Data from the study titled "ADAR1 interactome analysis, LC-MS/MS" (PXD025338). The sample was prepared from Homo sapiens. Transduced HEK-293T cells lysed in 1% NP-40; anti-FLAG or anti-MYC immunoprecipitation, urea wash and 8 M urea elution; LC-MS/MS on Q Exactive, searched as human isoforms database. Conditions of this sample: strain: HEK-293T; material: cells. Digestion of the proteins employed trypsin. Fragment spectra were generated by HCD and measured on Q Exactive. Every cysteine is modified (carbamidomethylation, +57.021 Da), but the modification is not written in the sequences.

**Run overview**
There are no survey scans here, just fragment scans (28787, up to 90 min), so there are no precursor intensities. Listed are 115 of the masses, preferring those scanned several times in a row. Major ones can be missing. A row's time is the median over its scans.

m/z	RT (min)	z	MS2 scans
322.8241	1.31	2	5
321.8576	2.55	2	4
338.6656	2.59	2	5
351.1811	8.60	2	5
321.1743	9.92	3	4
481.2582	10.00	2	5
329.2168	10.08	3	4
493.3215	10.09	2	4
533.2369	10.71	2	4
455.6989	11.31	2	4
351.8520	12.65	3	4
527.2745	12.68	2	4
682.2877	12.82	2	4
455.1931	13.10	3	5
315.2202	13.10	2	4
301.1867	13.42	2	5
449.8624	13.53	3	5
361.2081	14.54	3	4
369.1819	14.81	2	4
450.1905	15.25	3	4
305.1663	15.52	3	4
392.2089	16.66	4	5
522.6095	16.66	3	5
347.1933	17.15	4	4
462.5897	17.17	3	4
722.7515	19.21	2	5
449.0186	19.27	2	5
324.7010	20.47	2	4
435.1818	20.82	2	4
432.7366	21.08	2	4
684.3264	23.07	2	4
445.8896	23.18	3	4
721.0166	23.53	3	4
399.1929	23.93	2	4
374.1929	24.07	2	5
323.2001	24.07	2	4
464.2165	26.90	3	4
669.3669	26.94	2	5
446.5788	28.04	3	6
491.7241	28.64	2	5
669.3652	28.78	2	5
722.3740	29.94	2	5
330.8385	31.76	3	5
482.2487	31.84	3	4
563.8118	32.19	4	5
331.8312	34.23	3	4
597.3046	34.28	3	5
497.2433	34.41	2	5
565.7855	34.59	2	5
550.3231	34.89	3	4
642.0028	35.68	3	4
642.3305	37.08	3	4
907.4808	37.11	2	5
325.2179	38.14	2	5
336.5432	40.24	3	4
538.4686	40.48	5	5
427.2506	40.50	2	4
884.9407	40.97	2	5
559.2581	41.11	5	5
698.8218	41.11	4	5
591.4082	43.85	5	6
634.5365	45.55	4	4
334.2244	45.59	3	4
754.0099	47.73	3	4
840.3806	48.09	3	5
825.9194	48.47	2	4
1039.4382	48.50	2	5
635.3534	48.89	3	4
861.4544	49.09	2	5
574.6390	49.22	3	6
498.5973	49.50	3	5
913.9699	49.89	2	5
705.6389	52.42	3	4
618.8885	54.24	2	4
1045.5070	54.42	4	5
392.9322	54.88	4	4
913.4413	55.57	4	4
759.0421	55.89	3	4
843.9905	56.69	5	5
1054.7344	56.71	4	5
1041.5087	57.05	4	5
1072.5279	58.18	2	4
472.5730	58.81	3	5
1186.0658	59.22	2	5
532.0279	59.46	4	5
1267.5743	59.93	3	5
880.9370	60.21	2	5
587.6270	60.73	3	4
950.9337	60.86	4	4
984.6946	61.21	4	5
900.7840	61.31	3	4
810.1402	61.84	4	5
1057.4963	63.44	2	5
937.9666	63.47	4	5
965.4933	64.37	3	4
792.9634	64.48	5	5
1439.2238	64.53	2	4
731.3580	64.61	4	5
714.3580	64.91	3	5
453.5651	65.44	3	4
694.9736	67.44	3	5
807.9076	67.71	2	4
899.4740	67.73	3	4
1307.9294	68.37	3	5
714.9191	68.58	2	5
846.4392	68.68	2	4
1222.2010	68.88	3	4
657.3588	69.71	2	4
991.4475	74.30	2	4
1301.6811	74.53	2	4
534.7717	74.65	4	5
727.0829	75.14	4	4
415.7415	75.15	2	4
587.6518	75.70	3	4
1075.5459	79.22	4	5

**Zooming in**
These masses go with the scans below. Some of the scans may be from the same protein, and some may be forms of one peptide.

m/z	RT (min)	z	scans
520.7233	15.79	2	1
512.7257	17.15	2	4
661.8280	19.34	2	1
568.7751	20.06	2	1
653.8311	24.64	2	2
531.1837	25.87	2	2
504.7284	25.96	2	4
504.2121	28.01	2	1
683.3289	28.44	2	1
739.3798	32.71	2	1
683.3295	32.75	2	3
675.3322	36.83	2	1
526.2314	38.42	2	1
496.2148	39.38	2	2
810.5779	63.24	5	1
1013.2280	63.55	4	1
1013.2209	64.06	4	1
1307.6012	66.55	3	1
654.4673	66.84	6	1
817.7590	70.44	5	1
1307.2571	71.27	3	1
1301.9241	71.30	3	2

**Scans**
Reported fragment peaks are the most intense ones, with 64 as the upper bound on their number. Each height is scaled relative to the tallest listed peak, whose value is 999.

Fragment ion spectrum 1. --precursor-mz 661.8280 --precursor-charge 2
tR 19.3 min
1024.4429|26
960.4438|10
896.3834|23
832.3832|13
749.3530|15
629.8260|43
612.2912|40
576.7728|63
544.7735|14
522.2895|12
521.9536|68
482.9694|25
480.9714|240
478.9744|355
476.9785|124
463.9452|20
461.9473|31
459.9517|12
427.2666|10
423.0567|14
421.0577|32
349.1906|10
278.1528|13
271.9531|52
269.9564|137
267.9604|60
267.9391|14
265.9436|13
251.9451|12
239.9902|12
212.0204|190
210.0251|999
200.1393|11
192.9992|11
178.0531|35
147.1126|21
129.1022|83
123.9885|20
What each peak is:
- y(1)+, 147.1126
- y(2)+, 278.1528
- y(3)+, 349.1906
- y(7)+, 749.3530
- y(8)+, 896.3834
- y(9)+, 1024.4429
- y(10)++, 576.7728
- y(11)++, 612.2912
- b(4)+, 427.2666
- y(1)-H2O+, 129.1022
- y(8)-CH4SO+, 832.3832
- y(9)-CH4SO+, 960.4438
- y(10)-CH4SO++, 544.7735
- precursor-CH4SO++, 629.8260
Match: VAKQM[Oxidation]AAEEAMK (prob. 90%)
From: Double-stranded RNA-specific adenosine deaminase (ADAR, P55265)

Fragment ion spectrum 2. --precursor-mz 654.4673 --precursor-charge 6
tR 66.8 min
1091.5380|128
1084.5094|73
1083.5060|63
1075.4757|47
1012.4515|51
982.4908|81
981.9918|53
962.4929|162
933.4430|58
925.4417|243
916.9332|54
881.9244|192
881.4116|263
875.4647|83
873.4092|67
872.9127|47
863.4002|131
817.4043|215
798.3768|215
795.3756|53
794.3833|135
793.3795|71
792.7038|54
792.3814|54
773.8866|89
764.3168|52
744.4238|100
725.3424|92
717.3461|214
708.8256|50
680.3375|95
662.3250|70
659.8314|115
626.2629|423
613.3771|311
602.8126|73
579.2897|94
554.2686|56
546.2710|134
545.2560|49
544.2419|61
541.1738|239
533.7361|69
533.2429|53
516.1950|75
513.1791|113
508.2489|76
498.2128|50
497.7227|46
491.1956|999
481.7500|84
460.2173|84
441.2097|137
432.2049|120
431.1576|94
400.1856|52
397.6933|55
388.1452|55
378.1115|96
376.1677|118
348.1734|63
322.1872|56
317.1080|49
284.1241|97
What each peak is:
- y(5)+, 613.3771
- y(6)+, 744.4238
- y(7)+, 875.4647
- y(8)+, 962.4929
- y(8)++, 481.7500
- y(9)+, 1091.5380
- y(9)++, 546.2710
- y(10)++, 602.8126
- y(11)++, 659.8314
- y(12)++, 717.3461
- y(13)++, 773.8866
- y(14)++, 817.4043
- y(15)++, 881.9244
- y(16)++, 925.4417
- y(17)++, 981.9918
- y(21)+++, 798.3768
- b(3)+, 322.1872
- b(5)+, 508.2489
- b(6)+, 579.2897
- b(7)+, 680.3375
- b(8)+, 794.3833
- b(8)++, 397.6933
- b(9)+, 881.4116
- b(9)++, 441.2097
- b(10)+, 1012.4515
- y(12)-NH3++, 708.8256
- y(15)-H2O++, 872.9127
- y(15)-NH3++, 873.4092
- y(16)-NH3++, 916.9332
- b(7)-H2O+, 662.3250
- b(9)-H2O+, 863.4002
- b(9)-H2O++, 432.2049
- b(10)-H2O++, 497.7227
- b(10)-NH3++, 498.2128
- b(11)-H2O++, 533.2429
- b(11)-NH3++, 533.7361
- int. PEG, 284.1241
- int. SDN, 317.1080
- int. ASDN, 388.1452
- int. PEGM[Oxidation], 431.1576
- int. PEGM[Oxidation]I, 544.2419
- y(17)++ isotope, 982.4908
Match: ALHGEATNSMASDNQPEGM[Oxidation]ISESLDNLESMMPNKVR as its M+2 isotope (prob. 85%) / ALHGEATNSMASDNQP[Oxidation]EGMISESLDNLESMMPNKVR as its M+2 isotope (prob. 5%)
Positional isomers that this scan does not fully resolve.
From: Double-stranded RNA-specific adenosine deaminase (ADAR, P55265)

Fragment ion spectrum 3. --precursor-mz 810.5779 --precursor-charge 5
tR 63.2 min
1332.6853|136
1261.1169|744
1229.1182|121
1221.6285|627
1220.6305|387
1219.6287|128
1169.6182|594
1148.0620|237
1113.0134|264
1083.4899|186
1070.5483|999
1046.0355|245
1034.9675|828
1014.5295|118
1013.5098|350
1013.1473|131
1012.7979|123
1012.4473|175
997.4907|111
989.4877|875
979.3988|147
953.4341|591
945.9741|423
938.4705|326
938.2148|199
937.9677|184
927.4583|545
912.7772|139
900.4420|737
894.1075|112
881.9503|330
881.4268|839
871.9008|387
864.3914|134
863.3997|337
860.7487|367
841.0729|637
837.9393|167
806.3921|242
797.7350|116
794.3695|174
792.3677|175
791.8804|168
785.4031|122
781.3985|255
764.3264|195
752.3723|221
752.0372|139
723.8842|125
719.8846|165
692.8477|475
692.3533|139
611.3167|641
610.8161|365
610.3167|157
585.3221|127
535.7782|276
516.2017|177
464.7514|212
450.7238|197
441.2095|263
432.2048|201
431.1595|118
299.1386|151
What each peak is:
- y(10)+, 1219.6287
- y(10)++, 610.3167
- y(12)++, 723.8842
- y(13)++, 781.3985
- y(14)++, 837.9393
- y(16)++, 945.9741
- y(17)++, 989.4877
- y(18)++, 1046.0355
- y(20)++, 1148.0620
- y(22)++, 1261.1169
- y(22)+++, 841.0729
- y(27)+++, 1012.7979
- b(8)+, 794.3695
- b(9)+, 881.4268
- b(9)++, 441.2095
- b(10)+, 1012.4473
- b(11)+, 1083.4899
- b(15)++, 764.3264
- b(19)++, 979.3988
- b(9)-H2O+, 863.3997
- b(9)-NH3+, 864.3914
- b(9)-H2O++, 432.2048
- int. PEGM[Oxidation], 431.1595
- y(10)++ isotope, 610.8161
- y(10)+ isotope, 1220.6305
Match: ALHGEATNSMASDNQPEGM[Oxidation]ISESLDNLESMMPNKVRK as its M+1 isotope (prob. 90%)
From: Double-stranded RNA-specific adenosine deaminase (ADAR, P55265)

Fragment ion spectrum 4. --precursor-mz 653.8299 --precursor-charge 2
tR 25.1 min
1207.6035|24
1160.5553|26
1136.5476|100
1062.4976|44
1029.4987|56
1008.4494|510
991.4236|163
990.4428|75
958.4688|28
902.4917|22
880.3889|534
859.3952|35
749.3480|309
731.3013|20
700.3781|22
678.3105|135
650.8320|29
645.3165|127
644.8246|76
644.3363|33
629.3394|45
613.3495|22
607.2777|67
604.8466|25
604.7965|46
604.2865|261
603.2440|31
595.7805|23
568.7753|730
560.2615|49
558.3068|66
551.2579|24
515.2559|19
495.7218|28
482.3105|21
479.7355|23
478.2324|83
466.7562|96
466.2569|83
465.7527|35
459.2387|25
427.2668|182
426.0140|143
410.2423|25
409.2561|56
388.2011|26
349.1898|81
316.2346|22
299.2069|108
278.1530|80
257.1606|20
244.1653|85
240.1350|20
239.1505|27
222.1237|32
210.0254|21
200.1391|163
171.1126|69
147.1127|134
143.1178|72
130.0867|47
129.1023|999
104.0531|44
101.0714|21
Compared with scan 1, this peptide measures about 16.00 Da lighter. The peaks in common include scan 1's b(4)+, y(1)+, y(2)+, y(3)+ and y(7)+. Moved by the same mass, divided by the ion's charge: that scan's y(8)+ to 880.3889, y(9)+ to 1008.4494, y(10)++ to 568.7753, y(11)++ to 604.2865.
What each peak is:
- y(1)+, 147.1127
- y(2)+, 278.1530
- y(3)+, 349.1898
- y(4)+, 478.2324
- y(5)+, 607.2777
- y(6)+, 678.3105
- y(7)+, 749.3480
- y(8)+, 880.3889
- y(9)+, 1008.4494
- y(10)+, 1136.5476
- y(10)++, 568.7753
- y(11)++, 604.2865
- b(2)+, 171.1126
- b(3)+, 299.2069
- b(4)+, 427.2668
- b(5)+, 558.3068
- b(6)+, 629.3394
- b(7)+, 700.3781
- b(9)+, 958.4688
- b(9)++, 479.7355
- b(10)+, 1029.4987
- b(10)++, 515.2559
- b(11)+, 1160.5553
- y(1)-H2O+, 129.1023
- y(1)-NH3+, 130.0867
- y(9)-H2O+, 990.4428
- y(9)-NH3+, 991.4236
- y(9)-H2O++, 495.7218
- y(10)-NH3++, 560.2615
- y(11)-NH3++, 595.7805
- b(4)-H2O+, 409.2561
- b(4)-NH3+, 410.2423
- a(2)+, 143.1178
- precursor-H2O++, 644.8246
- precursor-NH3++, 645.3165
- int. AK, 200.1391
- int. KQ, 257.1606
- int. KQM, 388.2011
- int. AKQM, 459.2387
- imm. Q, 101.0714
- imm. M, 104.0531
Match: VAKQMAAEEAMK (prob. 99%)
From: Double-stranded RNA-specific adenosine deaminase (ADAR, P55265)

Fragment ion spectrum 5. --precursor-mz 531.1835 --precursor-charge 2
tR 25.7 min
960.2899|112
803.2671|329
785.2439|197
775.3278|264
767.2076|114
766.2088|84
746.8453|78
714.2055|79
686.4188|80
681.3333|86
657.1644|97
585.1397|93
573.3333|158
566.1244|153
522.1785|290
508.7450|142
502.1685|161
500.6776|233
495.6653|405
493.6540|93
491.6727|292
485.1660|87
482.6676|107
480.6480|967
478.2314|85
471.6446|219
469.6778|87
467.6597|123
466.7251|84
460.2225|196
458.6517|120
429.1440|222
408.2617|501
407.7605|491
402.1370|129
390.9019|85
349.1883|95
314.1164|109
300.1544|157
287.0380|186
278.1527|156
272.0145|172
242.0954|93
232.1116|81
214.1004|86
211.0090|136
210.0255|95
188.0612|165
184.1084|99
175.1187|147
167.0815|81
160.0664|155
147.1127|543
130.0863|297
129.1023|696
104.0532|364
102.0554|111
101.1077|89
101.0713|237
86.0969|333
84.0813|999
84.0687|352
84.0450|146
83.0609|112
Against scan 4, this peptide measures about 245.29 Da lighter. The peaks in common include scan 4's y(1)+, y(2)+, y(3)+ and y(4)+.
What each peak is:
- y(1)+, 147.1127
- y(2)+, 278.1527
- y(3)+, 349.1883
- y(4)+, 478.2314
- y(1)-H2O+, 129.1023
- y(1)-NH3+, 130.0863
- y(4)-H2O+, 460.2225
- y(6)-NH3+, 714.2055
- y(7)-NH3+, 785.2439
- b(2)-H2O+, 242.0954
- b(3)-NH3+, 314.1164
- b(5)-H2O+, 566.1244
- b(7)-H2O+, 766.2088
- a(1)+, 101.0713
- a(2)+, 232.1116
- precursor-H2O++, 522.1785
- imm. E-H2O, 84.0450
- imm. K-NH3, 84.0813
- imm. K, 101.1077
- imm. E, 102.0554
- imm. M, 104.0532
Match: QMAAEEAMK and an iron(III) ion in place of three protons (+52.911 Da), position not fixed by the fragments (prob. 90%)
From: Double-stranded RNA-specific adenosine deaminase (ADAR, P55265)

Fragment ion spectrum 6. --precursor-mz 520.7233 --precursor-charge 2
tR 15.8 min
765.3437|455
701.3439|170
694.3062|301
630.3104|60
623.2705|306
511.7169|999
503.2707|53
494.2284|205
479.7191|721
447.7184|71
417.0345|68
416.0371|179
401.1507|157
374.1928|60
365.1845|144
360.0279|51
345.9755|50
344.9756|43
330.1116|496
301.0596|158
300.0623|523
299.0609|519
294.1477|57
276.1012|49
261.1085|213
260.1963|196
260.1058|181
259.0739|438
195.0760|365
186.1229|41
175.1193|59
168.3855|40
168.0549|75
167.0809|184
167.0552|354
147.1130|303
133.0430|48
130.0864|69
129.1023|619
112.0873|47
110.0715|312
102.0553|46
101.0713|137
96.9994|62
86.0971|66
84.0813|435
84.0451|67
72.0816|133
What each peak is:
- y(1)+, 147.1130
- y(2)+, 294.1477
- y(3)+, 365.1845
- y(4)+, 494.2284
- y(5)+, 623.2705
- y(6)+, 694.3062
- y(7)+, 765.3437
- b(2)+, 276.1012
- y(1)-H2O+, 129.1023
- y(1)-NH3+, 130.0864
- y(6)-CH4SO+, 630.3104
- y(7)-CH4SO+, 701.3439
- b(2)-NH3+, 259.0739
- b(3)-NH3+, 330.1116
- b(4)-NH3+, 401.1507
- a(1)+, 101.0713
- precursor-H2O++, 511.7169
- imm. E-H2O, 84.0451
- imm. K-NH3, 84.0813
- imm. E, 102.0553
Match: QM[Oxidation]AAEEAM[Oxidation]K (prob. 99%)
From: Double-stranded RNA-specific adenosine deaminase (ADAR, P55265)

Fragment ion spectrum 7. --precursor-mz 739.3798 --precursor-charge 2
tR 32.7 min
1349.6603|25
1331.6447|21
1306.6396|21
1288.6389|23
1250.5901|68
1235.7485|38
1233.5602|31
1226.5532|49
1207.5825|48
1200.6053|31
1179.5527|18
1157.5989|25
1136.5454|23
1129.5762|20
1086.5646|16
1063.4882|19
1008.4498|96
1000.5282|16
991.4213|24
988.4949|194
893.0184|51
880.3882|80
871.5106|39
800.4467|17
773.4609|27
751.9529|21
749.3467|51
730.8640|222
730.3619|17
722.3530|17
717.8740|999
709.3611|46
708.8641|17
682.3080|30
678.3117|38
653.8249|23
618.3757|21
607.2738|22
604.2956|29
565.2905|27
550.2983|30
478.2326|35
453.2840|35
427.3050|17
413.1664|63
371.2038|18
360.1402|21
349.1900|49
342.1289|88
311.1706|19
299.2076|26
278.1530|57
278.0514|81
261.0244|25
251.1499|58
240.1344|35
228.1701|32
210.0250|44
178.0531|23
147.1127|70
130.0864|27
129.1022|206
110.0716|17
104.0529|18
Against scan 4, the neutral mass is about 171.10 Da heavier. Shared peaks include that scan's y(2)+, y(3)+, y(4)+, y(5)+, y(6)+, y(7)+, y(8)+ and y(9)+. Shifted by that mass, divided by the ion's charge: that scan's b(6)+ to 800.4467 (b(7)+ here), b(9)+ to 1129.5762 (b(10)+ here), b(9)++ to 565.2905 (b(10)++ here), b(10)+ to 1200.6053 (b(11)+ here), b(11)+ to 1331.6447 (b(12)+ here).
What each peak is:
- y(1)+, 147.1127
- y(2)+, 278.1530
- y(3)+, 349.1900
- y(4)+, 478.2326
- y(5)+, 607.2738
- y(6)+, 678.3117
- y(7)+, 749.3467
- y(8)+, 880.3882
- y(9)+, 1008.4498
- y(10)+, 1179.5527
- y(11)+, 1250.5901
- y(12)+, 1349.6603
- b(2)+, 228.1701
- b(3)+, 299.2076
- b(7)+, 800.4467
- b(9)+, 1000.5282
- b(10)+, 1129.5762
- b(10)++, 565.2905
- b(11)+, 1200.6053
- b(12)+, 1331.6447
- y(1)-H2O+, 129.1022
- y(1)-NH3+, 130.0864
- y(9)-NH3+, 991.4213
- y(11)-NH3+, 1233.5602
- b(4)-NH3+, 453.2840
- precursor-NH3++, 730.8640
- int. AK[Carbamyl]Q, 371.2038
- imm. M, 104.0529
Match: KVAK[Carbamyl]QMAAEEAMK (prob. 70%) / K[Carbamyl]VAKQMAAEEAMK (prob. 15%)
Positional isomers that this scan does not fully resolve.
From: Double-stranded RNA-specific adenosine deaminase (ADAR, P55265)

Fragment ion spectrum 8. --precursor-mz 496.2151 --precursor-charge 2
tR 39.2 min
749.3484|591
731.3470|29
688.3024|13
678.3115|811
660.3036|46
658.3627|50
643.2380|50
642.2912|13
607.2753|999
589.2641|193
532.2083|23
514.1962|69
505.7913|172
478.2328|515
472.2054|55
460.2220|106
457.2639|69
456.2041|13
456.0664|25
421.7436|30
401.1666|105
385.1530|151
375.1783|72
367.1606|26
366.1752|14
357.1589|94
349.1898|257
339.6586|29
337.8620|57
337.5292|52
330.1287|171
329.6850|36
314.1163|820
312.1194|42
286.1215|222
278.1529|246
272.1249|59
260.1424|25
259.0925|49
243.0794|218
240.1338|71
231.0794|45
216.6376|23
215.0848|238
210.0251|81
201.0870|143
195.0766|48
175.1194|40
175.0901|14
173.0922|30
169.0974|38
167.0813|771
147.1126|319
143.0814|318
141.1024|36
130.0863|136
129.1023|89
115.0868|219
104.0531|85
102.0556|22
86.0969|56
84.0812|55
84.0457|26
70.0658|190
Relative to scan 5, this peptide measures about 69.94 Da lighter. Recurring here: scan 5's y(1)+, y(2)+, y(3)+ and y(4)+.
What each peak is:
- y(1)+, 147.1126
- y(2)+, 278.1529
- y(3)+, 349.1898
- y(4)+, 478.2328
- y(5)+, 607.2753
- y(6)+, 678.3115
- y(6)++, 339.6586
- y(7)+, 749.3484
- y(7)++, 375.1783
- b(2)+, 243.0794
- b(3)+, 314.1163
- b(4)+, 385.1530
- b(5)+, 514.1962
- b(6)+, 643.2380
- y(1)-H2O+, 129.1023
- y(1)-NH3+, 130.0863
- y(2)-H2O+, 260.1424
- y(4)-H2O+, 460.2220
- y(5)-H2O+, 589.2641
- y(6)-H2O+, 660.3036
- y(7)-H2O++, 366.1752
- a(1)+, 84.0457
- a(2)+, 215.0848
- a(3)+, 286.1215
- a(4)+, 357.1589
- int. AA-CO, 115.0868
- int. AA, 143.0814
- int. AE-CO, 173.0922
- int. AE, 201.0870
- int. EE, 259.0925
- int. AAE, 272.1249
- int. AEE-H2O, 312.1194
- int. AEE, 330.1287
- int. AAEE, 401.1666
- imm. K-NH3, 84.0812
- imm. E, 102.0556
- imm. M, 104.0531
Match: [Gln->pyro-Glu]-QMAAEEAMK (prob. 99%)
From: Double-stranded RNA-specific adenosine deaminase (ADAR, P55265)

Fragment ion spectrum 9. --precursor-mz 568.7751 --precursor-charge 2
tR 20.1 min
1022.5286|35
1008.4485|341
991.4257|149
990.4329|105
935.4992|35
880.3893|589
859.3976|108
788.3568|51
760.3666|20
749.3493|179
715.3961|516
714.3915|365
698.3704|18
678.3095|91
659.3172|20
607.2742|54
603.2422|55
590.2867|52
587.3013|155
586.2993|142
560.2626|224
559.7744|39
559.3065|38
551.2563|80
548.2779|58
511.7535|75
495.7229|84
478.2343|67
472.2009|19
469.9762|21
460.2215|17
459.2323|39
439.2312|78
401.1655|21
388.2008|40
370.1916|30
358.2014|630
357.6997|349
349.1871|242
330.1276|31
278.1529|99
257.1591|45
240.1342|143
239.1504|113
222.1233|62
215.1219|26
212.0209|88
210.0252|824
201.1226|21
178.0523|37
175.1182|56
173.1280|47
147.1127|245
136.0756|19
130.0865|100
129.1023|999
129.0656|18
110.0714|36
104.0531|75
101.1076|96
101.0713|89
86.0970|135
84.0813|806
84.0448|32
Relative to scan 4, this peptide measures about 170.11 Da lighter. The peaks in common include scan 4's y(2)+, y(3)+, y(4)+, y(5)+, y(6)+, y(7)+, y(8)+ and y(9)+. Moved by the same mass: that scan's b(4)+ to 257.1591 (b(2)+ here), b(5)+ to 388.2008 (b(3)+ here), b(9)+ to 788.3568 (b(7)+ here), b(10)+ to 859.3976 (b(8)+ here), b(11)+ to 990.4329 (b(9)+ here).
What each peak is:
- y(1)+, 147.1127
- y(2)+, 278.1529
- y(3)+, 349.1871
- y(4)+, 478.2343
- y(5)+, 607.2742
- y(6)+, 678.3095
- y(7)+, 749.3493
- y(8)+, 880.3893
- y(9)+, 1008.4485
- b(2)+, 257.1591
- b(3)+, 388.2008
- b(6)+, 659.3172
- b(7)+, 788.3568
- b(8)+, 859.3976
- b(9)+, 990.4329
- b(9)++, 495.7229
- y(1)-H2O+, 129.1023
- y(1)-NH3+, 130.0865
- y(4)-H2O+, 460.2215
- y(9)-NH3+, 991.4257
- b(2)-H2O+, 239.1504
- b(2)-NH3+, 240.1342
- b(3)-H2O+, 370.1916
- a(1)+, 101.1076
- a(7)+, 760.3666
- precursor-H2O++, 559.7744
- precursor-NH3++, 560.2626
- int. AEE, 330.1276
- int. AAEE, 401.1655
- imm. E-H2O, 84.0448
- imm. K-NH3, 84.0813
- imm. Q, 101.0713
- imm. M, 104.0531
Match: KQMAAEEAMK (prob. 99%)
From: Double-stranded RNA-specific adenosine deaminase (ADAR, P55265)

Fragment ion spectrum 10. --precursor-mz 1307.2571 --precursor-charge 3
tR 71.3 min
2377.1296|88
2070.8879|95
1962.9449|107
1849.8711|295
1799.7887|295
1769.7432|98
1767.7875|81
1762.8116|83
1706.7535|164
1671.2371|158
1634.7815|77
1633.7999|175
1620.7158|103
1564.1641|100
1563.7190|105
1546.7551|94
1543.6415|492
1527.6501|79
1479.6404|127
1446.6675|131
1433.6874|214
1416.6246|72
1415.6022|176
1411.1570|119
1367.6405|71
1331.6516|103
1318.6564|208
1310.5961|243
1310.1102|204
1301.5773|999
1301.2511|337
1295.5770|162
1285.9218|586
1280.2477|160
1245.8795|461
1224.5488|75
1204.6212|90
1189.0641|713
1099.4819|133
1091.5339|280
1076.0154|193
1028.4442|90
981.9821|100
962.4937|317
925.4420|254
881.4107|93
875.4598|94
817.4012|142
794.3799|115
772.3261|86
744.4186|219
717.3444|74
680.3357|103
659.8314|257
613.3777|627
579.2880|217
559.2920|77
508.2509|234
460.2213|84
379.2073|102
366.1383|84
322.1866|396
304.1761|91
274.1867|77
What each peak is:
- y(2)+, 274.1867
- y(5)+, 613.3777
- y(6)+, 744.4186
- y(7)+, 875.4598
- y(8)+, 962.4937
- y(9)+, 1091.5339
- y(10)+, 1204.6212
- y(11)+, 1318.6564
- y(11)++, 659.8314
- y(12)+, 1433.6874
- y(12)++, 717.3444
- y(13)+, 1546.7551
- y(14)+, 1633.7999
- y(14)++, 817.4012
- y(16)+, 1849.8711
- y(16)++, 925.4420
- y(17)+, 1962.9449
- y(17)++, 981.9821
- y(19)++, 1076.0154
- y(21)+, 2377.1296
- y(21)++, 1189.0641
- y(23)++, 1310.1102
- y(24)++, 1367.6405
- y(25)++, 1411.1570
- y(26)++, 1446.6675
- y(29)++, 1620.7158
- y(30)++, 1671.2371
- y(31)++, 1706.7535
- y(33)++, 1799.7887
- y(34)+++, 1245.8795
- b(3)+, 322.1866
- b(4)+, 379.2073
- b(5)+, 508.2509
- b(6)+, 579.2880
- b(7)+, 680.3357
- b(8)+, 794.3799
- b(9)+, 881.4107
- b(10)+, 1028.4442
- b(11)+, 1099.4819
- b(15)+, 1543.6415
- b(15)++, 772.3261
- b(17)+, 1769.7432
- b(20)+, 2070.8879
- b(28)++, 1479.6404
- y(33)-CH4SO++, 1767.7875
- b(3)-H2O+, 304.1761
- precursor-CH4SO+++, 1285.9218
- precursor-H2O+++, 1301.2511
- precursor-H2O+++ isotope, 1301.5773
Match: ALHGEATNSM[Oxidation]ASDNQPEGMISESLDNLESMMPNKVR (prob. 99%)
From: Double-stranded RNA-specific adenosine deaminase (ADAR, P55265)

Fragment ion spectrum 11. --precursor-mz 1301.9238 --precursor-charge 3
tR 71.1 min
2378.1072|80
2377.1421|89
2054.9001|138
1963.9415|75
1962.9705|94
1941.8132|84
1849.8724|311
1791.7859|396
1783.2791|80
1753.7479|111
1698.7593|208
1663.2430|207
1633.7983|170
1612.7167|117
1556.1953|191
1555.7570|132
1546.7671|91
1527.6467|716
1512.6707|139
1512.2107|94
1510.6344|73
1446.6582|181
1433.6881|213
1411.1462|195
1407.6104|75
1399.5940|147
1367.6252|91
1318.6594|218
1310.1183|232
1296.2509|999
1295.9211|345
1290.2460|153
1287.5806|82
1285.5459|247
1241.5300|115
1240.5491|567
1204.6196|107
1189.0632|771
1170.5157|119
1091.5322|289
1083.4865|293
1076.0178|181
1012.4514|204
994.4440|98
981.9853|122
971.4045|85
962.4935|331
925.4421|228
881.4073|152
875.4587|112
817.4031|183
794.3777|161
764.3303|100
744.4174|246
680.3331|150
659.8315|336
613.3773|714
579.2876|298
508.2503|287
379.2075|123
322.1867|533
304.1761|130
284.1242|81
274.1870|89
Compared with scan 10, this peptide measures about 16.00 Da lighter. Shared peaks include scan 10's y(17)+, y(17)++, y(19)++, y(21)++, y(23)++, y(24)++, y(25)++ and y(26)++. Shifted by that mass, divided by the ion's charge: scan 10's b(10)+ to 1012.4514, b(11)+ to 1083.4865, b(15)+ to 1527.6467, b(15)++ to 764.3303, b(17)+ to 1753.7479.
What each peak is:
- y(2)+, 274.1870
- y(5)+, 613.3773
- y(6)+, 744.4174
- y(7)+, 875.4587
- y(8)+, 962.4935
- y(9)+, 1091.5322
- y(10)+, 1204.6196
- y(11)+, 1318.6594
- y(11)++, 659.8315
- y(12)+, 1433.6881
- y(13)+, 1546.7671
- y(14)+, 1633.7983
- y(14)++, 817.4031
- y(16)+, 1849.8724
- y(16)++, 925.4421
- y(17)+, 1962.9705
- y(17)++, 981.9853
- y(19)++, 1076.0178
- y(21)++, 1189.0632
- y(23)++, 1310.1183
- y(24)++, 1367.6252
- y(25)++, 1411.1462
- y(26)++, 1446.6582
- y(29)++, 1612.7167
- y(30)++, 1663.2430
- y(31)++, 1698.7593
- y(33)++, 1791.7859
- y(34)+++, 1240.5491
- b(3)+, 322.1867
- b(4)+, 379.2075
- b(5)+, 508.2503
- b(6)+, 579.2876
- b(7)+, 680.3331
- b(8)+, 794.3777
- b(9)+, 881.4073
- b(10)+, 1012.4514
- b(11)+, 1083.4865
- b(12)+, 1170.5157
- b(13)+, 1285.5459
- b(14)+, 1399.5940
- b(15)+, 1527.6467
- b(15)++, 764.3303
- b(17)+, 1753.7479
- b(19)+, 1941.8132
- b(19)++, 971.4045
- b(20)+, 2054.9001
- y(33)-NH3++, 1783.2791
- b(3)-H2O+, 304.1761
- b(10)-H2O+, 994.4440
- b(15)-NH3+, 1510.6344
- precursor-H2O+++, 1295.9211
- precursor-NH3+++, 1296.2509
- int. PEG, 284.1242
Match: ALHGEATNSMASDNQPEGMISESLDNLESMMPNKVR (prob. 99%)
From: Double-stranded RNA-specific adenosine deaminase (ADAR, P55265)

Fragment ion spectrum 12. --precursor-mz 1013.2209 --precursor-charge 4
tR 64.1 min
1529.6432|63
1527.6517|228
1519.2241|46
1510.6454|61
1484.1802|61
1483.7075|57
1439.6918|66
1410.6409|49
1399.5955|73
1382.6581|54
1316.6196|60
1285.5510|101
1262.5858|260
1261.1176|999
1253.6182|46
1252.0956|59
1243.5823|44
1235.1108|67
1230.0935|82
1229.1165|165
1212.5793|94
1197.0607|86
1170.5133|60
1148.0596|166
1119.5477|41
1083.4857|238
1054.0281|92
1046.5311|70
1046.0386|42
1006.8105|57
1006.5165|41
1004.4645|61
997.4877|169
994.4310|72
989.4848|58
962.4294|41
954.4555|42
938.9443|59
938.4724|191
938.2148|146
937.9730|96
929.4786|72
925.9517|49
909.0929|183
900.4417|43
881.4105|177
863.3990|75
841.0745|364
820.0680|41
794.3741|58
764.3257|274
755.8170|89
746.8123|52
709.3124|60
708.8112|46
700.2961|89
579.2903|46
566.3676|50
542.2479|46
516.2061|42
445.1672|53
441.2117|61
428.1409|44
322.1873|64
What each peak is:
- y(17)++, 997.4877
- y(18)++, 1054.0281
- y(19)++, 1119.5477
- y(20)++, 1148.0596
- y(21)++, 1212.5793
- y(22)++, 1261.1176
- y(22)+++, 841.0745
- y(25)++, 1439.6918
- b(3)+, 322.1873
- b(6)+, 579.2903
- b(8)+, 794.3741
- b(9)+, 881.4105
- b(9)++, 441.2117
- b(11)+, 1083.4857
- b(11)++, 542.2479
- b(12)+, 1170.5133
- b(13)+, 1285.5510
- b(14)+, 1399.5955
- b(14)++, 700.2961
- b(15)+, 1527.6517
- b(15)++, 764.3257
- y(22)-CH4SO++, 1229.1165
- y(22)-H2O++, 1252.0956
- y(23)-NH3++, 1316.6196
- b(9)-H2O+, 863.3990
- b(10)-H2O+, 994.4310
- b(15)-NH3+, 1510.6454
- b(15)-NH3++, 755.8170
- int. SDNQ, 445.1672
Match: ALHGEATNSMASDNQPEGMISESLDNLESM[Oxidation]MPNKVRK as its M+2 isotope (prob. 45%) / ALHGEATNSMASDNQPEGMISESLDNLESMM[Oxidation]PNKVRK as its M+2 isotope (prob. 45%)
Positional isomers that this scan does not fully resolve.
From: Double-stranded RNA-specific adenosine deaminase (ADAR, P55265)

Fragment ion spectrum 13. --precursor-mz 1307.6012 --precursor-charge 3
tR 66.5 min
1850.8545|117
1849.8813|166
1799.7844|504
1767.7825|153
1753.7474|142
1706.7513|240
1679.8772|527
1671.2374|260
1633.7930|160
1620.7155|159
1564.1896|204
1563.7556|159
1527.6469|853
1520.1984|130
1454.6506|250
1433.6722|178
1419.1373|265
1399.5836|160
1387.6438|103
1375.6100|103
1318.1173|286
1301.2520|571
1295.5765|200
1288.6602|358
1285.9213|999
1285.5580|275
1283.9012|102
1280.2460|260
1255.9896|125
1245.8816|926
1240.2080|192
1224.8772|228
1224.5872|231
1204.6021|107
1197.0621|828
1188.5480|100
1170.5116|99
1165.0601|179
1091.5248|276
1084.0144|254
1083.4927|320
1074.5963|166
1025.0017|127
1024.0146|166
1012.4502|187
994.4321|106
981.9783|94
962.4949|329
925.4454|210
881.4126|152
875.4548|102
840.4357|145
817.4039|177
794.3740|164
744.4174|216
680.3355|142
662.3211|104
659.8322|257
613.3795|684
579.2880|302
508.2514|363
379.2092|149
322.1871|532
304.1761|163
What each peak is:
- y(5)+, 613.3795
- y(6)+, 744.4174
- y(7)+, 875.4548
- y(8)+, 962.4949
- y(9)+, 1091.5248
- y(10)+, 1204.6021
- y(11)++, 659.8322
- y(12)+, 1433.6722
- y(14)+, 1633.7930
- y(14)++, 817.4039
- y(16)+, 1849.8813
- y(16)++, 925.4454
- y(17)++, 981.9783
- y(19)++, 1084.0144
- y(21)++, 1197.0621
- y(23)++, 1318.1173
- y(24)++, 1375.6100
- y(25)++, 1419.1373
- y(26)++, 1454.6506
- y(27)++, 1520.1984
- y(29)++, 1620.7155
- y(30)++, 1671.2374
- y(31)++, 1706.7513
- y(33)++, 1799.7844
- y(34)+++, 1245.8816
- b(3)+, 322.1871
- b(4)+, 379.2092
- b(5)+, 508.2514
- b(6)+, 579.2880
- b(7)+, 680.3355
- b(8)+, 794.3740
- b(9)+, 881.4126
- b(10)+, 1012.4502
- b(11)+, 1083.4927
- b(12)+, 1170.5116
- b(13)+, 1285.5580
- b(14)+, 1399.5836
- b(15)+, 1527.6469
- b(17)+, 1753.7474
- y(21)-CH4SO++, 1165.0601
- y(21)-NH3++, 1188.5480
- y(33)-CH4SO++, 1767.7825
- b(3)-H2O+, 304.1761
- b(7)-H2O+, 662.3211
- b(10)-H2O+, 994.4321
- precursor-CH4SO+++, 1285.9213
- precursor-H2O+++, 1301.2520
Match: ALHGEATNSMASDNQPEGM[Oxidation]ISESLDNLESMMPNKVR as its M+1 isotope (prob. 90%)
From: Double-stranded RNA-specific adenosine deaminase (ADAR, P55265)

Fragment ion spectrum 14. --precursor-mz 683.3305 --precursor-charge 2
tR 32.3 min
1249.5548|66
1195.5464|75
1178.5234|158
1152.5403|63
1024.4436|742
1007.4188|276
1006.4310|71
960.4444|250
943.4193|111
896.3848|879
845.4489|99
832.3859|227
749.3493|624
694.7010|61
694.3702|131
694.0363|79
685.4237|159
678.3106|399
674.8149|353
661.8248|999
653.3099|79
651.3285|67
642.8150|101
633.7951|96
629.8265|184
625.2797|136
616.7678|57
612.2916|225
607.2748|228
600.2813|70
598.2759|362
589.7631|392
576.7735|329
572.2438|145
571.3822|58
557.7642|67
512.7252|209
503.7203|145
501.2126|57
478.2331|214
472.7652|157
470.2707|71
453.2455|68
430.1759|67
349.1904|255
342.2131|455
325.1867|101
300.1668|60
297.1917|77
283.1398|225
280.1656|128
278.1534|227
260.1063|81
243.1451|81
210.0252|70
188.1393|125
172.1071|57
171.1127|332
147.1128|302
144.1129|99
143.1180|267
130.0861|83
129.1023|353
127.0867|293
Compared with scan 1, this peptide measures about 43.01 Da heavier. The peaks in common include that scan's y(1)+, y(2)+, y(3)+, y(7)+, y(8)+ and y(9)+. Shifted by that mass, divided by the ion's charge: that scan's b(4)+ to 470.2707, y(10)++ to 598.2759, y(11)++ to 633.7951.
What each peak is:
- y(1)+, 147.1128
- y(2)+, 278.1534
- y(3)+, 349.1904
- y(4)+, 478.2331
- y(5)+, 607.2748
- y(6)+, 678.3106
- y(7)+, 749.3493
- y(8)+, 896.3848
- y(9)+, 1024.4436
- y(9)++, 512.7252
- y(10)+, 1195.5464
- y(10)++, 598.2759
- y(11)++, 633.7951
- b(2)+, 171.1127
- b(3)+, 342.2131
- b(4)+, 470.2707
- y(1)-H2O+, 129.1023
- y(1)-NH3+, 130.0861
- y(8)-CH4SO+, 832.3859
- y(9)-CH4SO+, 960.4444
- y(9)-H2O+, 1006.4310
- y(9)-NH3+, 1007.4188
- y(9)-H2O++, 503.7203
- y(10)-NH3+, 1178.5234
- y(10)-NH3++, 589.7631
- y(11)-NH3+, 1249.5548
- y(11)-NH3++, 625.2797
- b(3)-NH3+, 325.1867
- b(4)-NH3+, 453.2455
- b(5)-NH3+, 600.2813
- a(2)+, 143.1180
- precursor-CH4SO++, 651.3285
- precursor-NH3++, 674.8149
- int. AK[Carbamyl], 243.1451
- int. K[Carbamyl]Q, 300.1668
Match: VAK[Carbamyl]QM[Oxidation]AAEEAMK (prob. 90%)
From: Double-stranded RNA-specific adenosine deaminase (ADAR, P55265)

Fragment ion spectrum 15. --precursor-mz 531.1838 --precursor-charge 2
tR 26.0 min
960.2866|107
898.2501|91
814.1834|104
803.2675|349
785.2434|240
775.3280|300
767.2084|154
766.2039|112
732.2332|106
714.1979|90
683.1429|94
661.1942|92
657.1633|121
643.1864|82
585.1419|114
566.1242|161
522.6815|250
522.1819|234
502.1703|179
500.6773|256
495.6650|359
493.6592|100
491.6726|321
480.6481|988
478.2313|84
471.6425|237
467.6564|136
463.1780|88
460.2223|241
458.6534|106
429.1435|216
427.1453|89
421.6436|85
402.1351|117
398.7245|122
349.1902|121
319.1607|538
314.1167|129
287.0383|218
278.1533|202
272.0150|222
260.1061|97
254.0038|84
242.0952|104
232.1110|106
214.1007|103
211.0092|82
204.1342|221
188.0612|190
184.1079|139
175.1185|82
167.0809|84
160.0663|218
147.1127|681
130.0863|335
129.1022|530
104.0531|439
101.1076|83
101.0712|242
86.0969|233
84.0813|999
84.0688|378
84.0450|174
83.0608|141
Same precursor as scan 5 and at about the same time. Shared peaks include that scan's y(1)+, y(2)+, y(3)+ and y(4)+.
What each peak is:
- y(1)+, 147.1127
- y(2)+, 278.1533
- y(3)+, 349.1902
- y(4)+, 478.2313
- b(2)+, 260.1061
- y(1)-H2O+, 129.1022
- y(1)-NH3+, 130.0863
- y(4)-H2O+, 460.2223
- y(6)-NH3+, 714.1979
- b(2)-H2O+, 242.0952
- b(3)-NH3+, 314.1167
- b(5)-H2O+, 566.1242
- b(7)-H2O+, 766.2039
- a(1)+, 101.0712
- a(2)+, 232.1110
- precursor-H2O++, 522.1819
- imm. E-H2O, 84.0450
- imm. K-NH3, 84.0813
- imm. K, 101.1076
- imm. M, 104.0531
- precursor-H2O++ isotope, 522.6815
Match: QMAAEEAMK with an iron(III) ion in place of three protons (+52.911 Da); the site is not settled (prob. 90%)
From: Double-stranded RNA-specific adenosine deaminase (ADAR, P55265)

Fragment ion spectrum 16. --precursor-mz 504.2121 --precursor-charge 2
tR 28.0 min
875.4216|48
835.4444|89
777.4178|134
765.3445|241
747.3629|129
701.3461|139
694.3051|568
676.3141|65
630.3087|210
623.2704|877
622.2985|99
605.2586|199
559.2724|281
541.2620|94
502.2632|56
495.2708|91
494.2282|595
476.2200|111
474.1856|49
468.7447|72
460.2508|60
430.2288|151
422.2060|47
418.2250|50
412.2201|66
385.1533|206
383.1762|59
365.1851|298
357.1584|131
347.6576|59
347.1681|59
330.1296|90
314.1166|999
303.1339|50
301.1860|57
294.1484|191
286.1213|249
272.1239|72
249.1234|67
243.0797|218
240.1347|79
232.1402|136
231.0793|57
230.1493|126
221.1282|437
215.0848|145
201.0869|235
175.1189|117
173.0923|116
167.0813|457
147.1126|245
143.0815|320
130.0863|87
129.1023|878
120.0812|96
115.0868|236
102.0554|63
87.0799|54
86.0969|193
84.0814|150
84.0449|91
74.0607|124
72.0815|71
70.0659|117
Compared with scan 8, this peptide measures about 15.99 Da heavier. The peaks in common include scan 8's b(2)+, b(3)+, b(4)+ and y(1)+. Shifted by that mass: that scan's y(2)+ to 294.1484, y(3)+ to 365.1851, y(4)+ to 494.2282, y(5)+ to 623.2704, y(6)+ to 694.3051.
What each peak is:
- y(1)+, 147.1126
- y(2)+, 294.1484
- y(3)+, 365.1851
- y(4)+, 494.2282
- y(5)+, 623.2704
- y(6)+, 694.3051
- y(6)++, 347.6576
- y(7)+, 765.3445
- y(7)++, 383.1762
- b(2)+, 243.0797
- b(3)+, 314.1166
- b(4)+, 385.1533
- y(1)-H2O+, 129.1023
- y(1)-NH3+, 130.0863
- y(2)-CH4SO+, 230.1493
- y(3)-CH4SO+, 301.1860
- y(4)-CH4SO+, 430.2288
- y(4)-H2O+, 476.2200
- y(5)-CH4SO+, 559.2724
- y(5)-H2O+, 605.2586
- y(5)-H2O++, 303.1339
- y(6)-CH4SO+, 630.3087
- y(7)-CH4SO+, 701.3461
- a(1)+, 84.0449
- a(2)+, 215.0848
- a(3)+, 286.1213
- a(4)+, 357.1584
- int. AA-CO, 115.0868
- int. AA, 143.0815
- int. AE-CO, 173.0923
- int. AE, 201.0869
- int. AAE, 272.1239
- int. AEE, 330.1296
- imm. K-NH3, 84.0814
- imm. E, 102.0554
Match: [Gln->pyro-Glu]-QMAAEEAM[Oxidation]K (prob. 99%)
From: Double-stranded RNA-specific adenosine deaminase (ADAR, P55265)

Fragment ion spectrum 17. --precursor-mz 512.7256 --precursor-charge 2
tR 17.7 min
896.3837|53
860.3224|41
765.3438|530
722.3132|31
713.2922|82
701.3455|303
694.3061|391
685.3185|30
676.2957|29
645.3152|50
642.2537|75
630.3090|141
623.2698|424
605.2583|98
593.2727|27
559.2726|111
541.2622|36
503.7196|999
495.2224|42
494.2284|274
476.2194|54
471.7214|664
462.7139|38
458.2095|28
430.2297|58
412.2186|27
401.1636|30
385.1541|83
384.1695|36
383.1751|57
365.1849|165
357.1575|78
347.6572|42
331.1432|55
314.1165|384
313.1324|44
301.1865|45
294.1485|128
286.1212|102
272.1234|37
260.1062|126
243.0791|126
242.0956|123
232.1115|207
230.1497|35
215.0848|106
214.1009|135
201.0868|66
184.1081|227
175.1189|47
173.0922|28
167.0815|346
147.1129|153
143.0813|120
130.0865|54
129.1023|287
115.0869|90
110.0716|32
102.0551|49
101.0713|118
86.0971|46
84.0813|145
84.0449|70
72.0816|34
Against scan 6, the neutral mass is about 16.00 Da lighter. Shared peaks include that scan's y(1)+, y(2)+, y(3)+, y(4)+, y(5)+, y(6)+ and y(7)+. Shifted by that mass: that scan's b(2)+ to 260.1062.
What each peak is:
- y(1)+, 147.1129
- y(2)+, 294.1485
- y(3)+, 365.1849
- y(4)+, 494.2284
- y(5)+, 623.2698
- y(6)+, 694.3061
- y(6)++, 347.6572
- y(7)+, 765.3438
- y(7)++, 383.1751
- y(8)+, 896.3837
- b(2)+, 260.1062
- b(3)+, 331.1432
- y(1)-H2O+, 129.1023
- y(1)-NH3+, 130.0865
- y(2)-CH4SO+, 230.1497
- y(3)-CH4SO+, 301.1865
- y(4)-CH4SO+, 430.2297
- y(4)-H2O+, 476.2194
- y(5)-CH4SO+, 559.2726
- y(5)-H2O+, 605.2583
- y(6)-CH4SO+, 630.3090
- y(6)-H2O+, 676.2957
- y(7)-CH4SO+, 701.3455
- b(2)-H2O+, 242.0956
- b(2)-NH3+, 243.0791
- b(3)-H2O+, 313.1324
- b(3)-NH3+, 314.1165
- b(4)-H2O+, 384.1695
- b(4)-NH3+, 385.1541
- b(6)-H2O+, 642.2537
- b(7)-H2O+, 713.2922
- b(8)-H2O+, 860.3224
- a(1)+, 101.0713
- a(2)+, 232.1115
- precursor-H2O++, 503.7196
- int. AA-CO, 115.0869
- int. AA, 143.0813
- int. AE-CO, 173.0922
- int. AE, 201.0868
- int. AAE, 272.1234
- int. AAEE, 401.1636
- imm. E-H2O, 84.0449
- imm. K-NH3, 84.0813
- imm. E, 102.0551
Match: QMAAEEAM[Oxidation]K (prob. 99%)
From: Double-stranded RNA-specific adenosine deaminase (ADAR, P55265)

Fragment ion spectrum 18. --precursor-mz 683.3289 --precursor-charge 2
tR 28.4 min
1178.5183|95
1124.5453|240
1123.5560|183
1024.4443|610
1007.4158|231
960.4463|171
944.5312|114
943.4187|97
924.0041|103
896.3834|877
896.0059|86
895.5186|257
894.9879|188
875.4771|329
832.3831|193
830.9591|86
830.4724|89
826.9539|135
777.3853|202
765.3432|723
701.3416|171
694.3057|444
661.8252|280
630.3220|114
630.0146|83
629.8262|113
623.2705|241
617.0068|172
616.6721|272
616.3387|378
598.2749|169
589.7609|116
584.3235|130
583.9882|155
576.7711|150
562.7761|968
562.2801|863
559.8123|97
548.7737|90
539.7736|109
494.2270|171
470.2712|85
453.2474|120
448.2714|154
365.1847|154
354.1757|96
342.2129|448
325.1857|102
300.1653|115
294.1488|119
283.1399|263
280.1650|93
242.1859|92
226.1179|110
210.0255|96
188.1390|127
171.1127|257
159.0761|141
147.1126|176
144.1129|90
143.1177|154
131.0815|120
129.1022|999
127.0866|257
Same precursor as scan 14, but 4 min earlier. A modification may sit on another residue here, which would move the fragments between the two sites. Shared peaks include that scan's b(2)+, b(3)+, b(4)+, y(1)+, y(8)+, y(9)+ and y(10)++.
What each peak is:
- y(1)+, 147.1126
- y(2)+, 294.1488
- y(3)+, 365.1847
- y(4)+, 494.2270
- y(5)+, 623.2705
- y(6)+, 694.3057
- y(7)+, 765.3432
- y(8)+, 896.3834
- y(9)+, 1024.4443
- y(10)++, 598.2749
- b(2)+, 171.1127
- b(3)+, 342.2129
- b(4)+, 470.2712
- y(1)-H2O+, 129.1022
- y(7)-CH4SO+, 701.3416
- y(8)-CH4SO+, 832.3831
- y(9)-CH4SO+, 960.4463
- y(9)-NH3+, 1007.4158
- y(10)-NH3+, 1178.5183
- y(10)-NH3++, 589.7609
- b(3)-NH3+, 325.1857
- b(4)-NH3+, 453.2474
- a(2)+, 143.1177
Match: VAK[Carbamyl]QMAAEEAM[Oxidation]K (prob. 90%)
From: Double-stranded RNA-specific adenosine deaminase (ADAR, P55265)

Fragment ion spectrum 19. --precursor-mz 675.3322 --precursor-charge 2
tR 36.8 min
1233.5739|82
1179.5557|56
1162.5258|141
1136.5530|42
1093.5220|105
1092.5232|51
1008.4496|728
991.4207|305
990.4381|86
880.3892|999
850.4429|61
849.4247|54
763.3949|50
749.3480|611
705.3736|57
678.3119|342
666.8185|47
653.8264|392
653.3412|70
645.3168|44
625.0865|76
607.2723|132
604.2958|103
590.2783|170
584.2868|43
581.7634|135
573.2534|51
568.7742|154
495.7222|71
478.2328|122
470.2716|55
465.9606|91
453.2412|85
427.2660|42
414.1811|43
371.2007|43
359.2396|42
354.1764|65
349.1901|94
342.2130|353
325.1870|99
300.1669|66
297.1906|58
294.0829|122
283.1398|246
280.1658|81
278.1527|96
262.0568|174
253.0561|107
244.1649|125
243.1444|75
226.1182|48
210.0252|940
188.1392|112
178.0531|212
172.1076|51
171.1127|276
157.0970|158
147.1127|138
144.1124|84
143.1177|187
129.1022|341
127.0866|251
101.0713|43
Compared with scan 18, this peptide measures about 15.99 Da lighter. Shared peaks include that scan's b(2)+, b(3)+, b(4)+ and y(1)+. Shifted by that mass: scan 18's y(2)+ to 278.1527, y(3)+ to 349.1901, y(4)+ to 478.2328, y(5)+ to 607.2723, y(6)+ to 678.3119.
What each peak is:
- y(1)+, 147.1127
- y(2)+, 278.1527
- y(3)+, 349.1901
- y(4)+, 478.2328
- y(5)+, 607.2723
- y(6)+, 678.3119
- y(7)+, 749.3480
- y(8)+, 880.3892
- y(9)+, 1008.4496
- y(10)+, 1179.5557
- y(10)++, 590.2783
- b(2)+, 171.1127
- b(3)+, 342.2130
- b(4)+, 470.2716
- y(1)-H2O+, 129.1022
- y(9)-H2O+, 990.4381
- y(9)-NH3+, 991.4207
- y(9)-H2O++, 495.7222
- y(10)-NH3+, 1162.5258
- y(10)-NH3++, 581.7634
- b(3)-NH3+, 325.1870
- b(4)-NH3+, 453.2412
- b(5)-NH3+, 584.2868
- a(2)+, 143.1177
- precursor-NH3++, 666.8185
- int. AK[Carbamyl], 243.1444
- int. K[Carbamyl]Q, 300.1669
- int. AK[Carbamyl]Q, 371.2007
- imm. Q, 101.0713
Match: VAK[Carbamyl]QMAAEEAMK (prob. 90%)
From: Double-stranded RNA-specific adenosine deaminase (ADAR, P55265)

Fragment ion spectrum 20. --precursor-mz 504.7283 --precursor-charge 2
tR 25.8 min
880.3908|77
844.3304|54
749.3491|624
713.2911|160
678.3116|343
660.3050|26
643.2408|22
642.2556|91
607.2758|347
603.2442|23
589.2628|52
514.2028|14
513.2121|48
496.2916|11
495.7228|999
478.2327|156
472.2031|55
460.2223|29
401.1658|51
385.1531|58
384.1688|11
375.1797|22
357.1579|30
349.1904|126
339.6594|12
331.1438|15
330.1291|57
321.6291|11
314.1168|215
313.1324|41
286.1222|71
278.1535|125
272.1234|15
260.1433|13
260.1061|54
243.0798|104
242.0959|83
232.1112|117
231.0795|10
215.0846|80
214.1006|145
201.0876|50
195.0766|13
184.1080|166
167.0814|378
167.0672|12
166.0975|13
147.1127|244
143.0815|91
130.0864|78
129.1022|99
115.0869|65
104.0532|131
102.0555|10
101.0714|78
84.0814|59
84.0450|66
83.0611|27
Relative to scan 17, this peptide measures about 15.99 Da lighter. Recurring here: that scan's b(2)+, b(3)+ and y(1)+. Moved by the same mass: scan 17's y(2)+ to 278.1535, y(3)+ to 349.1904, y(4)+ to 478.2327, y(5)+ to 607.2758, y(6)+ to 678.3116.
What each peak is:
- y(1)+, 147.1127
- y(2)+, 278.1535
- y(3)+, 349.1904
- y(4)+, 478.2327
- y(5)+, 607.2758
- y(6)+, 678.3116
- y(6)++, 339.6594
- y(7)+, 749.3491
- y(7)++, 375.1797
- y(8)+, 880.3908
- b(2)+, 260.1061
- b(3)+, 331.1438
- y(1)-H2O+, 129.1022
- y(1)-NH3+, 130.0864
- y(2)-H2O+, 260.1433
- y(4)-H2O+, 460.2223
- y(5)-H2O+, 589.2628
- y(6)-H2O+, 660.3050
- b(2)-H2O+, 242.0959
- b(2)-NH3+, 243.0798
- b(3)-H2O+, 313.1324
- b(3)-NH3+, 314.1168
- b(4)-H2O+, 384.1688
- b(4)-NH3+, 385.1531
- b(5)-H2O+, 513.2121
- b(6)-H2O+, 642.2556
- b(6)-NH3+, 643.2408
- b(7)-H2O+, 713.2911
- b(8)-H2O+, 844.3304
- a(1)+, 101.0714
- a(2)+, 232.1112
- precursor-H2O++, 495.7228
- int. AA-CO, 115.0869
- int. AA, 143.0815
- int. AE, 201.0876
- int. AAE, 272.1234
- int. AEE, 330.1291
- int. AAEE, 401.1658
- imm. E-H2O, 84.0450
- imm. K-NH3, 84.0814
- imm. E, 102.0555
- imm. M, 104.0532
Match: QMAAEEAMK (prob. 99%)
From: Double-stranded RNA-specific adenosine deaminase (ADAR, P55265)

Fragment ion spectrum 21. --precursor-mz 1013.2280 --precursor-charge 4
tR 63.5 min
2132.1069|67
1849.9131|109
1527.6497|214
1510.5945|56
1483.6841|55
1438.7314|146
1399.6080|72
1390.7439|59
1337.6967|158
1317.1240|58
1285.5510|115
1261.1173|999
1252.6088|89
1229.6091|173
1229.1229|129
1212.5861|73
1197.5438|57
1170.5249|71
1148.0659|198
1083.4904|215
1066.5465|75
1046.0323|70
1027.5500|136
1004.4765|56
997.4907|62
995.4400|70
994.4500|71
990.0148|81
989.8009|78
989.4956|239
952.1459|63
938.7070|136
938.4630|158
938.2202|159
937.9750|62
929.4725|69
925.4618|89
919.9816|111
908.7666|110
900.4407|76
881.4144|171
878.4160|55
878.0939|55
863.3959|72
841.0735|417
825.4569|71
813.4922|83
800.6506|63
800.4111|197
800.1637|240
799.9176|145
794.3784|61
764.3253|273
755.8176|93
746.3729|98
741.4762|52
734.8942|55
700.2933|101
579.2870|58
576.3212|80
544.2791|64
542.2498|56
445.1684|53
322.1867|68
What each peak is:
- y(6)+, 741.4762
- y(17)++, 989.4956
- y(18)++, 1046.0323
- y(20)++, 1148.0659
- y(21)++, 1212.5861
- y(22)++, 1261.1173
- y(22)+++, 841.0735
- b(3)+, 322.1867
- b(6)+, 579.2870
- b(8)+, 794.3784
- b(9)+, 881.4144
- b(11)+, 1083.4904
- b(11)++, 542.2498
- b(12)+, 1170.5249
- b(13)+, 1285.5510
- b(14)+, 1399.6080
- b(14)++, 700.2933
- b(15)+, 1527.6497
- b(15)++, 764.3253
- y(22)-NH3++, 1252.6088
- b(9)-H2O+, 863.3959
- b(10)-H2O+, 994.4500
- b(10)-NH3+, 995.4400
- b(15)-NH3++, 755.8176
- int. SDNQ, 445.1684
Match: ALHGEATNSMASDNQPEGM[Oxidation]ISESLDNLESMMPNKVRK as its M+2 isotope (prob. 65%) / ALHGEATNSMASDNQPEGMISESLDNLESMM[Oxidation]PNKVRK as its M+2 isotope (prob. 10%) / ALHGEATNSMASDNQPEGMISESLDNLESM[Oxidation]MPNKVRK as its M+2 isotope (prob. 10%)
Positional isomers that this scan does not fully resolve.
From: Double-stranded RNA-specific adenosine deaminase (ADAR, P55265)

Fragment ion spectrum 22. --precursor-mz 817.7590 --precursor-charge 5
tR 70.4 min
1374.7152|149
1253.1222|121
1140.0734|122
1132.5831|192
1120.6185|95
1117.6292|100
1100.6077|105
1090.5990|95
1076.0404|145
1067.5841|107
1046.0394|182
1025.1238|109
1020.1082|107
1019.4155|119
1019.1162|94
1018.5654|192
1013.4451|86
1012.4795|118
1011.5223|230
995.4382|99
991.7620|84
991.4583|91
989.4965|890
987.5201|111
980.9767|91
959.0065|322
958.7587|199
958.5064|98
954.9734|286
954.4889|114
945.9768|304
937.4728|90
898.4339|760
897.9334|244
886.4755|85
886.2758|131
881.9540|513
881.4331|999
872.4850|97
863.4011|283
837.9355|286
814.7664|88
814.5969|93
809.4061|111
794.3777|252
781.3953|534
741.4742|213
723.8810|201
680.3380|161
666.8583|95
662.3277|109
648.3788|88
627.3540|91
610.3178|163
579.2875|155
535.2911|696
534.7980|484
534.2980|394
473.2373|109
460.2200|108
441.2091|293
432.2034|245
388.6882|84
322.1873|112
Compared with scan 11, this peptide measures about 181.01 Da heavier. Shared peaks include that scan's b(3)+, b(6)+, b(7)+ and b(8)+.
What each peak is:
- y(6)+, 741.4742
- y(9)+, 1090.5990
- y(10)++, 610.3178
- y(11)++, 666.8583
- y(12)++, 723.8810
- y(13)++, 781.3953
- y(14)++, 837.9355
- y(16)++, 945.9768
- y(17)++, 989.4965
- y(18)++, 1046.0394
- y(20)++, 1140.0734
- y(22)++, 1253.1222
- y(27)+++, 1025.1238
- b(3)+, 322.1873
- b(6)+, 579.2875
- b(7)+, 680.3380
- b(8)+, 794.3777
- b(9)++, 441.2091
- y(16)-NH3++, 937.4728
- y(17)-NH3++, 980.9767
- b(7)-H2O+, 662.3277
- b(8)-H2O++, 388.6882
- b(9)-H2O+, 863.4011
- b(9)-H2O++, 432.2034
- b(10)-NH3+, 995.4382
Match: ALHGEATNSMASDNQPEGMISESLDNLESMMPNKVRK with an iron(III) ion in place of three protons (+52.911 Da) (unlocalised) (prob. 90%)
From: Double-stranded RNA-specific adenosine deaminase (ADAR, P55265)

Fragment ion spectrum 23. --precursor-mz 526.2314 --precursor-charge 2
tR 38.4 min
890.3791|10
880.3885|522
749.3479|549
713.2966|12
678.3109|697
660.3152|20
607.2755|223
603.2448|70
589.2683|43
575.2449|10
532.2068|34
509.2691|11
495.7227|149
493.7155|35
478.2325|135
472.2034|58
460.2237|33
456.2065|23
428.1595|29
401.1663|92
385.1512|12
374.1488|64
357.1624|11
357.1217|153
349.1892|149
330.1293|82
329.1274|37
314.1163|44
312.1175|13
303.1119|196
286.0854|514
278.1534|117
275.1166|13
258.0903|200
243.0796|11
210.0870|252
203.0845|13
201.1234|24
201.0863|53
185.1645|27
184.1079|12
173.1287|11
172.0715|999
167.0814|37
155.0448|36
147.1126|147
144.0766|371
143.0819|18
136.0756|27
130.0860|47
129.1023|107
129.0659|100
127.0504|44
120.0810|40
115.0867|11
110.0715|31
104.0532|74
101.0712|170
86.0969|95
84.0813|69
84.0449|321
Compared with scan 20, the neutral mass is about 43.01 Da heavier. Recurring here: scan 20's y(1)+, y(2)+, y(3)+, y(4)+, y(5)+, y(6)+, y(7)+ and y(8)+. Moved by the same mass: scan 20's b(2)+ to 303.1119, b(3)+ to 374.1488.
What each peak is:
- y(1)+, 147.1126
- y(2)+, 278.1534
- y(3)+, 349.1892
- y(4)+, 478.2325
- y(5)+, 607.2755
- y(6)+, 678.3109
- y(7)+, 749.3479
- y(8)+, 880.3885
- b(1)+, 172.0715
- b(2)+, 303.1119
- b(3)+, 374.1488
- y(1)-H2O+, 129.1023
- y(1)-NH3+, 130.0860
- y(4)-H2O+, 460.2237
- y(5)-H2O+, 589.2683
- b(2)-NH3+, 286.0854
- b(3)-NH3+, 357.1217
- b(4)-NH3+, 428.1595
- a(1)+, 144.0766
- a(2)+, 275.1166
- int. AA-CO, 115.0867
- int. AA, 143.0819
- int. AE, 201.0863
- int. MA, 203.0845
- int. AEE-H2O, 312.1175
- int. AEE, 330.1293
- int. AAEE, 401.1663
- imm. E-H2O, 84.0449
- imm. K-NH3, 84.0813
- imm. Q, 101.0712
- imm. M, 104.0532
Match: [Carbamyl]-QMAAEEAMK (prob. 75%)
From: Double-stranded RNA-specific adenosine deaminase (ADAR, P55265), if the peptide is right

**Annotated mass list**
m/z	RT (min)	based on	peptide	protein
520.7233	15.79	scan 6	QM[Oxidation]AAEEAM[Oxidation]K	ADAR
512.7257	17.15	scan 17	QMAAEEAM[Oxidation]K	ADAR
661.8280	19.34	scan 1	VAKQM[Oxidation]AAEEAMK	ADAR
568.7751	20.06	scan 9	KQMAAEEAMK	ADAR
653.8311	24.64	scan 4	VAKQMAAEEAMK	ADAR
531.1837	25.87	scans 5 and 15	QMAAEEAMK and an iron(III) ion in place of three protons (+52.911 Da), position not fixed by the fragments	ADAR
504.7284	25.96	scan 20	QMAAEEAMK	ADAR
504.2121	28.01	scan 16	[Gln->pyro-Glu]-QMAAEEAM[Oxidation]K	ADAR
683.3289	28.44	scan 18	VAK[Carbamyl]QMAAEEAM[Oxidation]K	ADAR
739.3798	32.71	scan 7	KVAK[Carbamyl]QMAAEEAMK (site uncertain)	ADAR
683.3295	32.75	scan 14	VAK[Carbamyl]QM[Oxidation]AAEEAMK	ADAR
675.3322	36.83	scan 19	VAK[Carbamyl]QMAAEEAMK	ADAR
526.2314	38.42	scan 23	[Carbamyl]-QMAAEEAMK (uncertain)	ADAR, if the peptide is right
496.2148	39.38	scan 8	[Gln->pyro-Glu]-QMAAEEAMK	ADAR
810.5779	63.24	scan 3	ALHGEATNSMASDNQPEGM[Oxidation]ISESLDNLESMMPNKVRK as its M+1 isotope	ADAR
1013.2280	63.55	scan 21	ALHGEATNSMASDNQPEGM[Oxidation]ISESLDNLESMMPNKVRK as its M+2 isotope (site uncertain)	ADAR
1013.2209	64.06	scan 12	ALHGEATNSMASDNQPEGMISESLDNLESM[Oxidation]MPNKVRK as its M+2 isotope (site uncertain)	ADAR
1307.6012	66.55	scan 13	ALHGEATNSMASDNQPEGM[Oxidation]ISESLDNLESMMPNKVR as its M+1 isotope	ADAR
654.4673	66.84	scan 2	ALHGEATNSMASDNQPEGM[Oxidation]ISESLDNLESMMPNKVR as its M+2 isotope (site uncertain)	ADAR
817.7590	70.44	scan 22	ALHGEATNSMASDNQPEGMISESLDNLESMMPNKVRK plus an iron(III) ion in place of three protons (+52.911 Da), site not determined	ADAR
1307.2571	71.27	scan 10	ALHGEATNSM[Oxidation]ASDNQPEGMISESLDNLESMMPNKVR	ADAR
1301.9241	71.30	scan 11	ALHGEATNSMASDNQPEGMISESLDNLESMMPNKVR	ADAR

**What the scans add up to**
- Scans 1, 2, 3, 4, 5, 6, 7, 8, 9, 10, 11, 12, 13, 14, 15, 16, 17, 18, 19, 20, 21 and 22: 6 peptides of Double-stranded RNA-specific adenosine deaminase (ADAR, P55265). These scans cover residues 666-715 of its 1226 residues. Scan 23 may belong here too.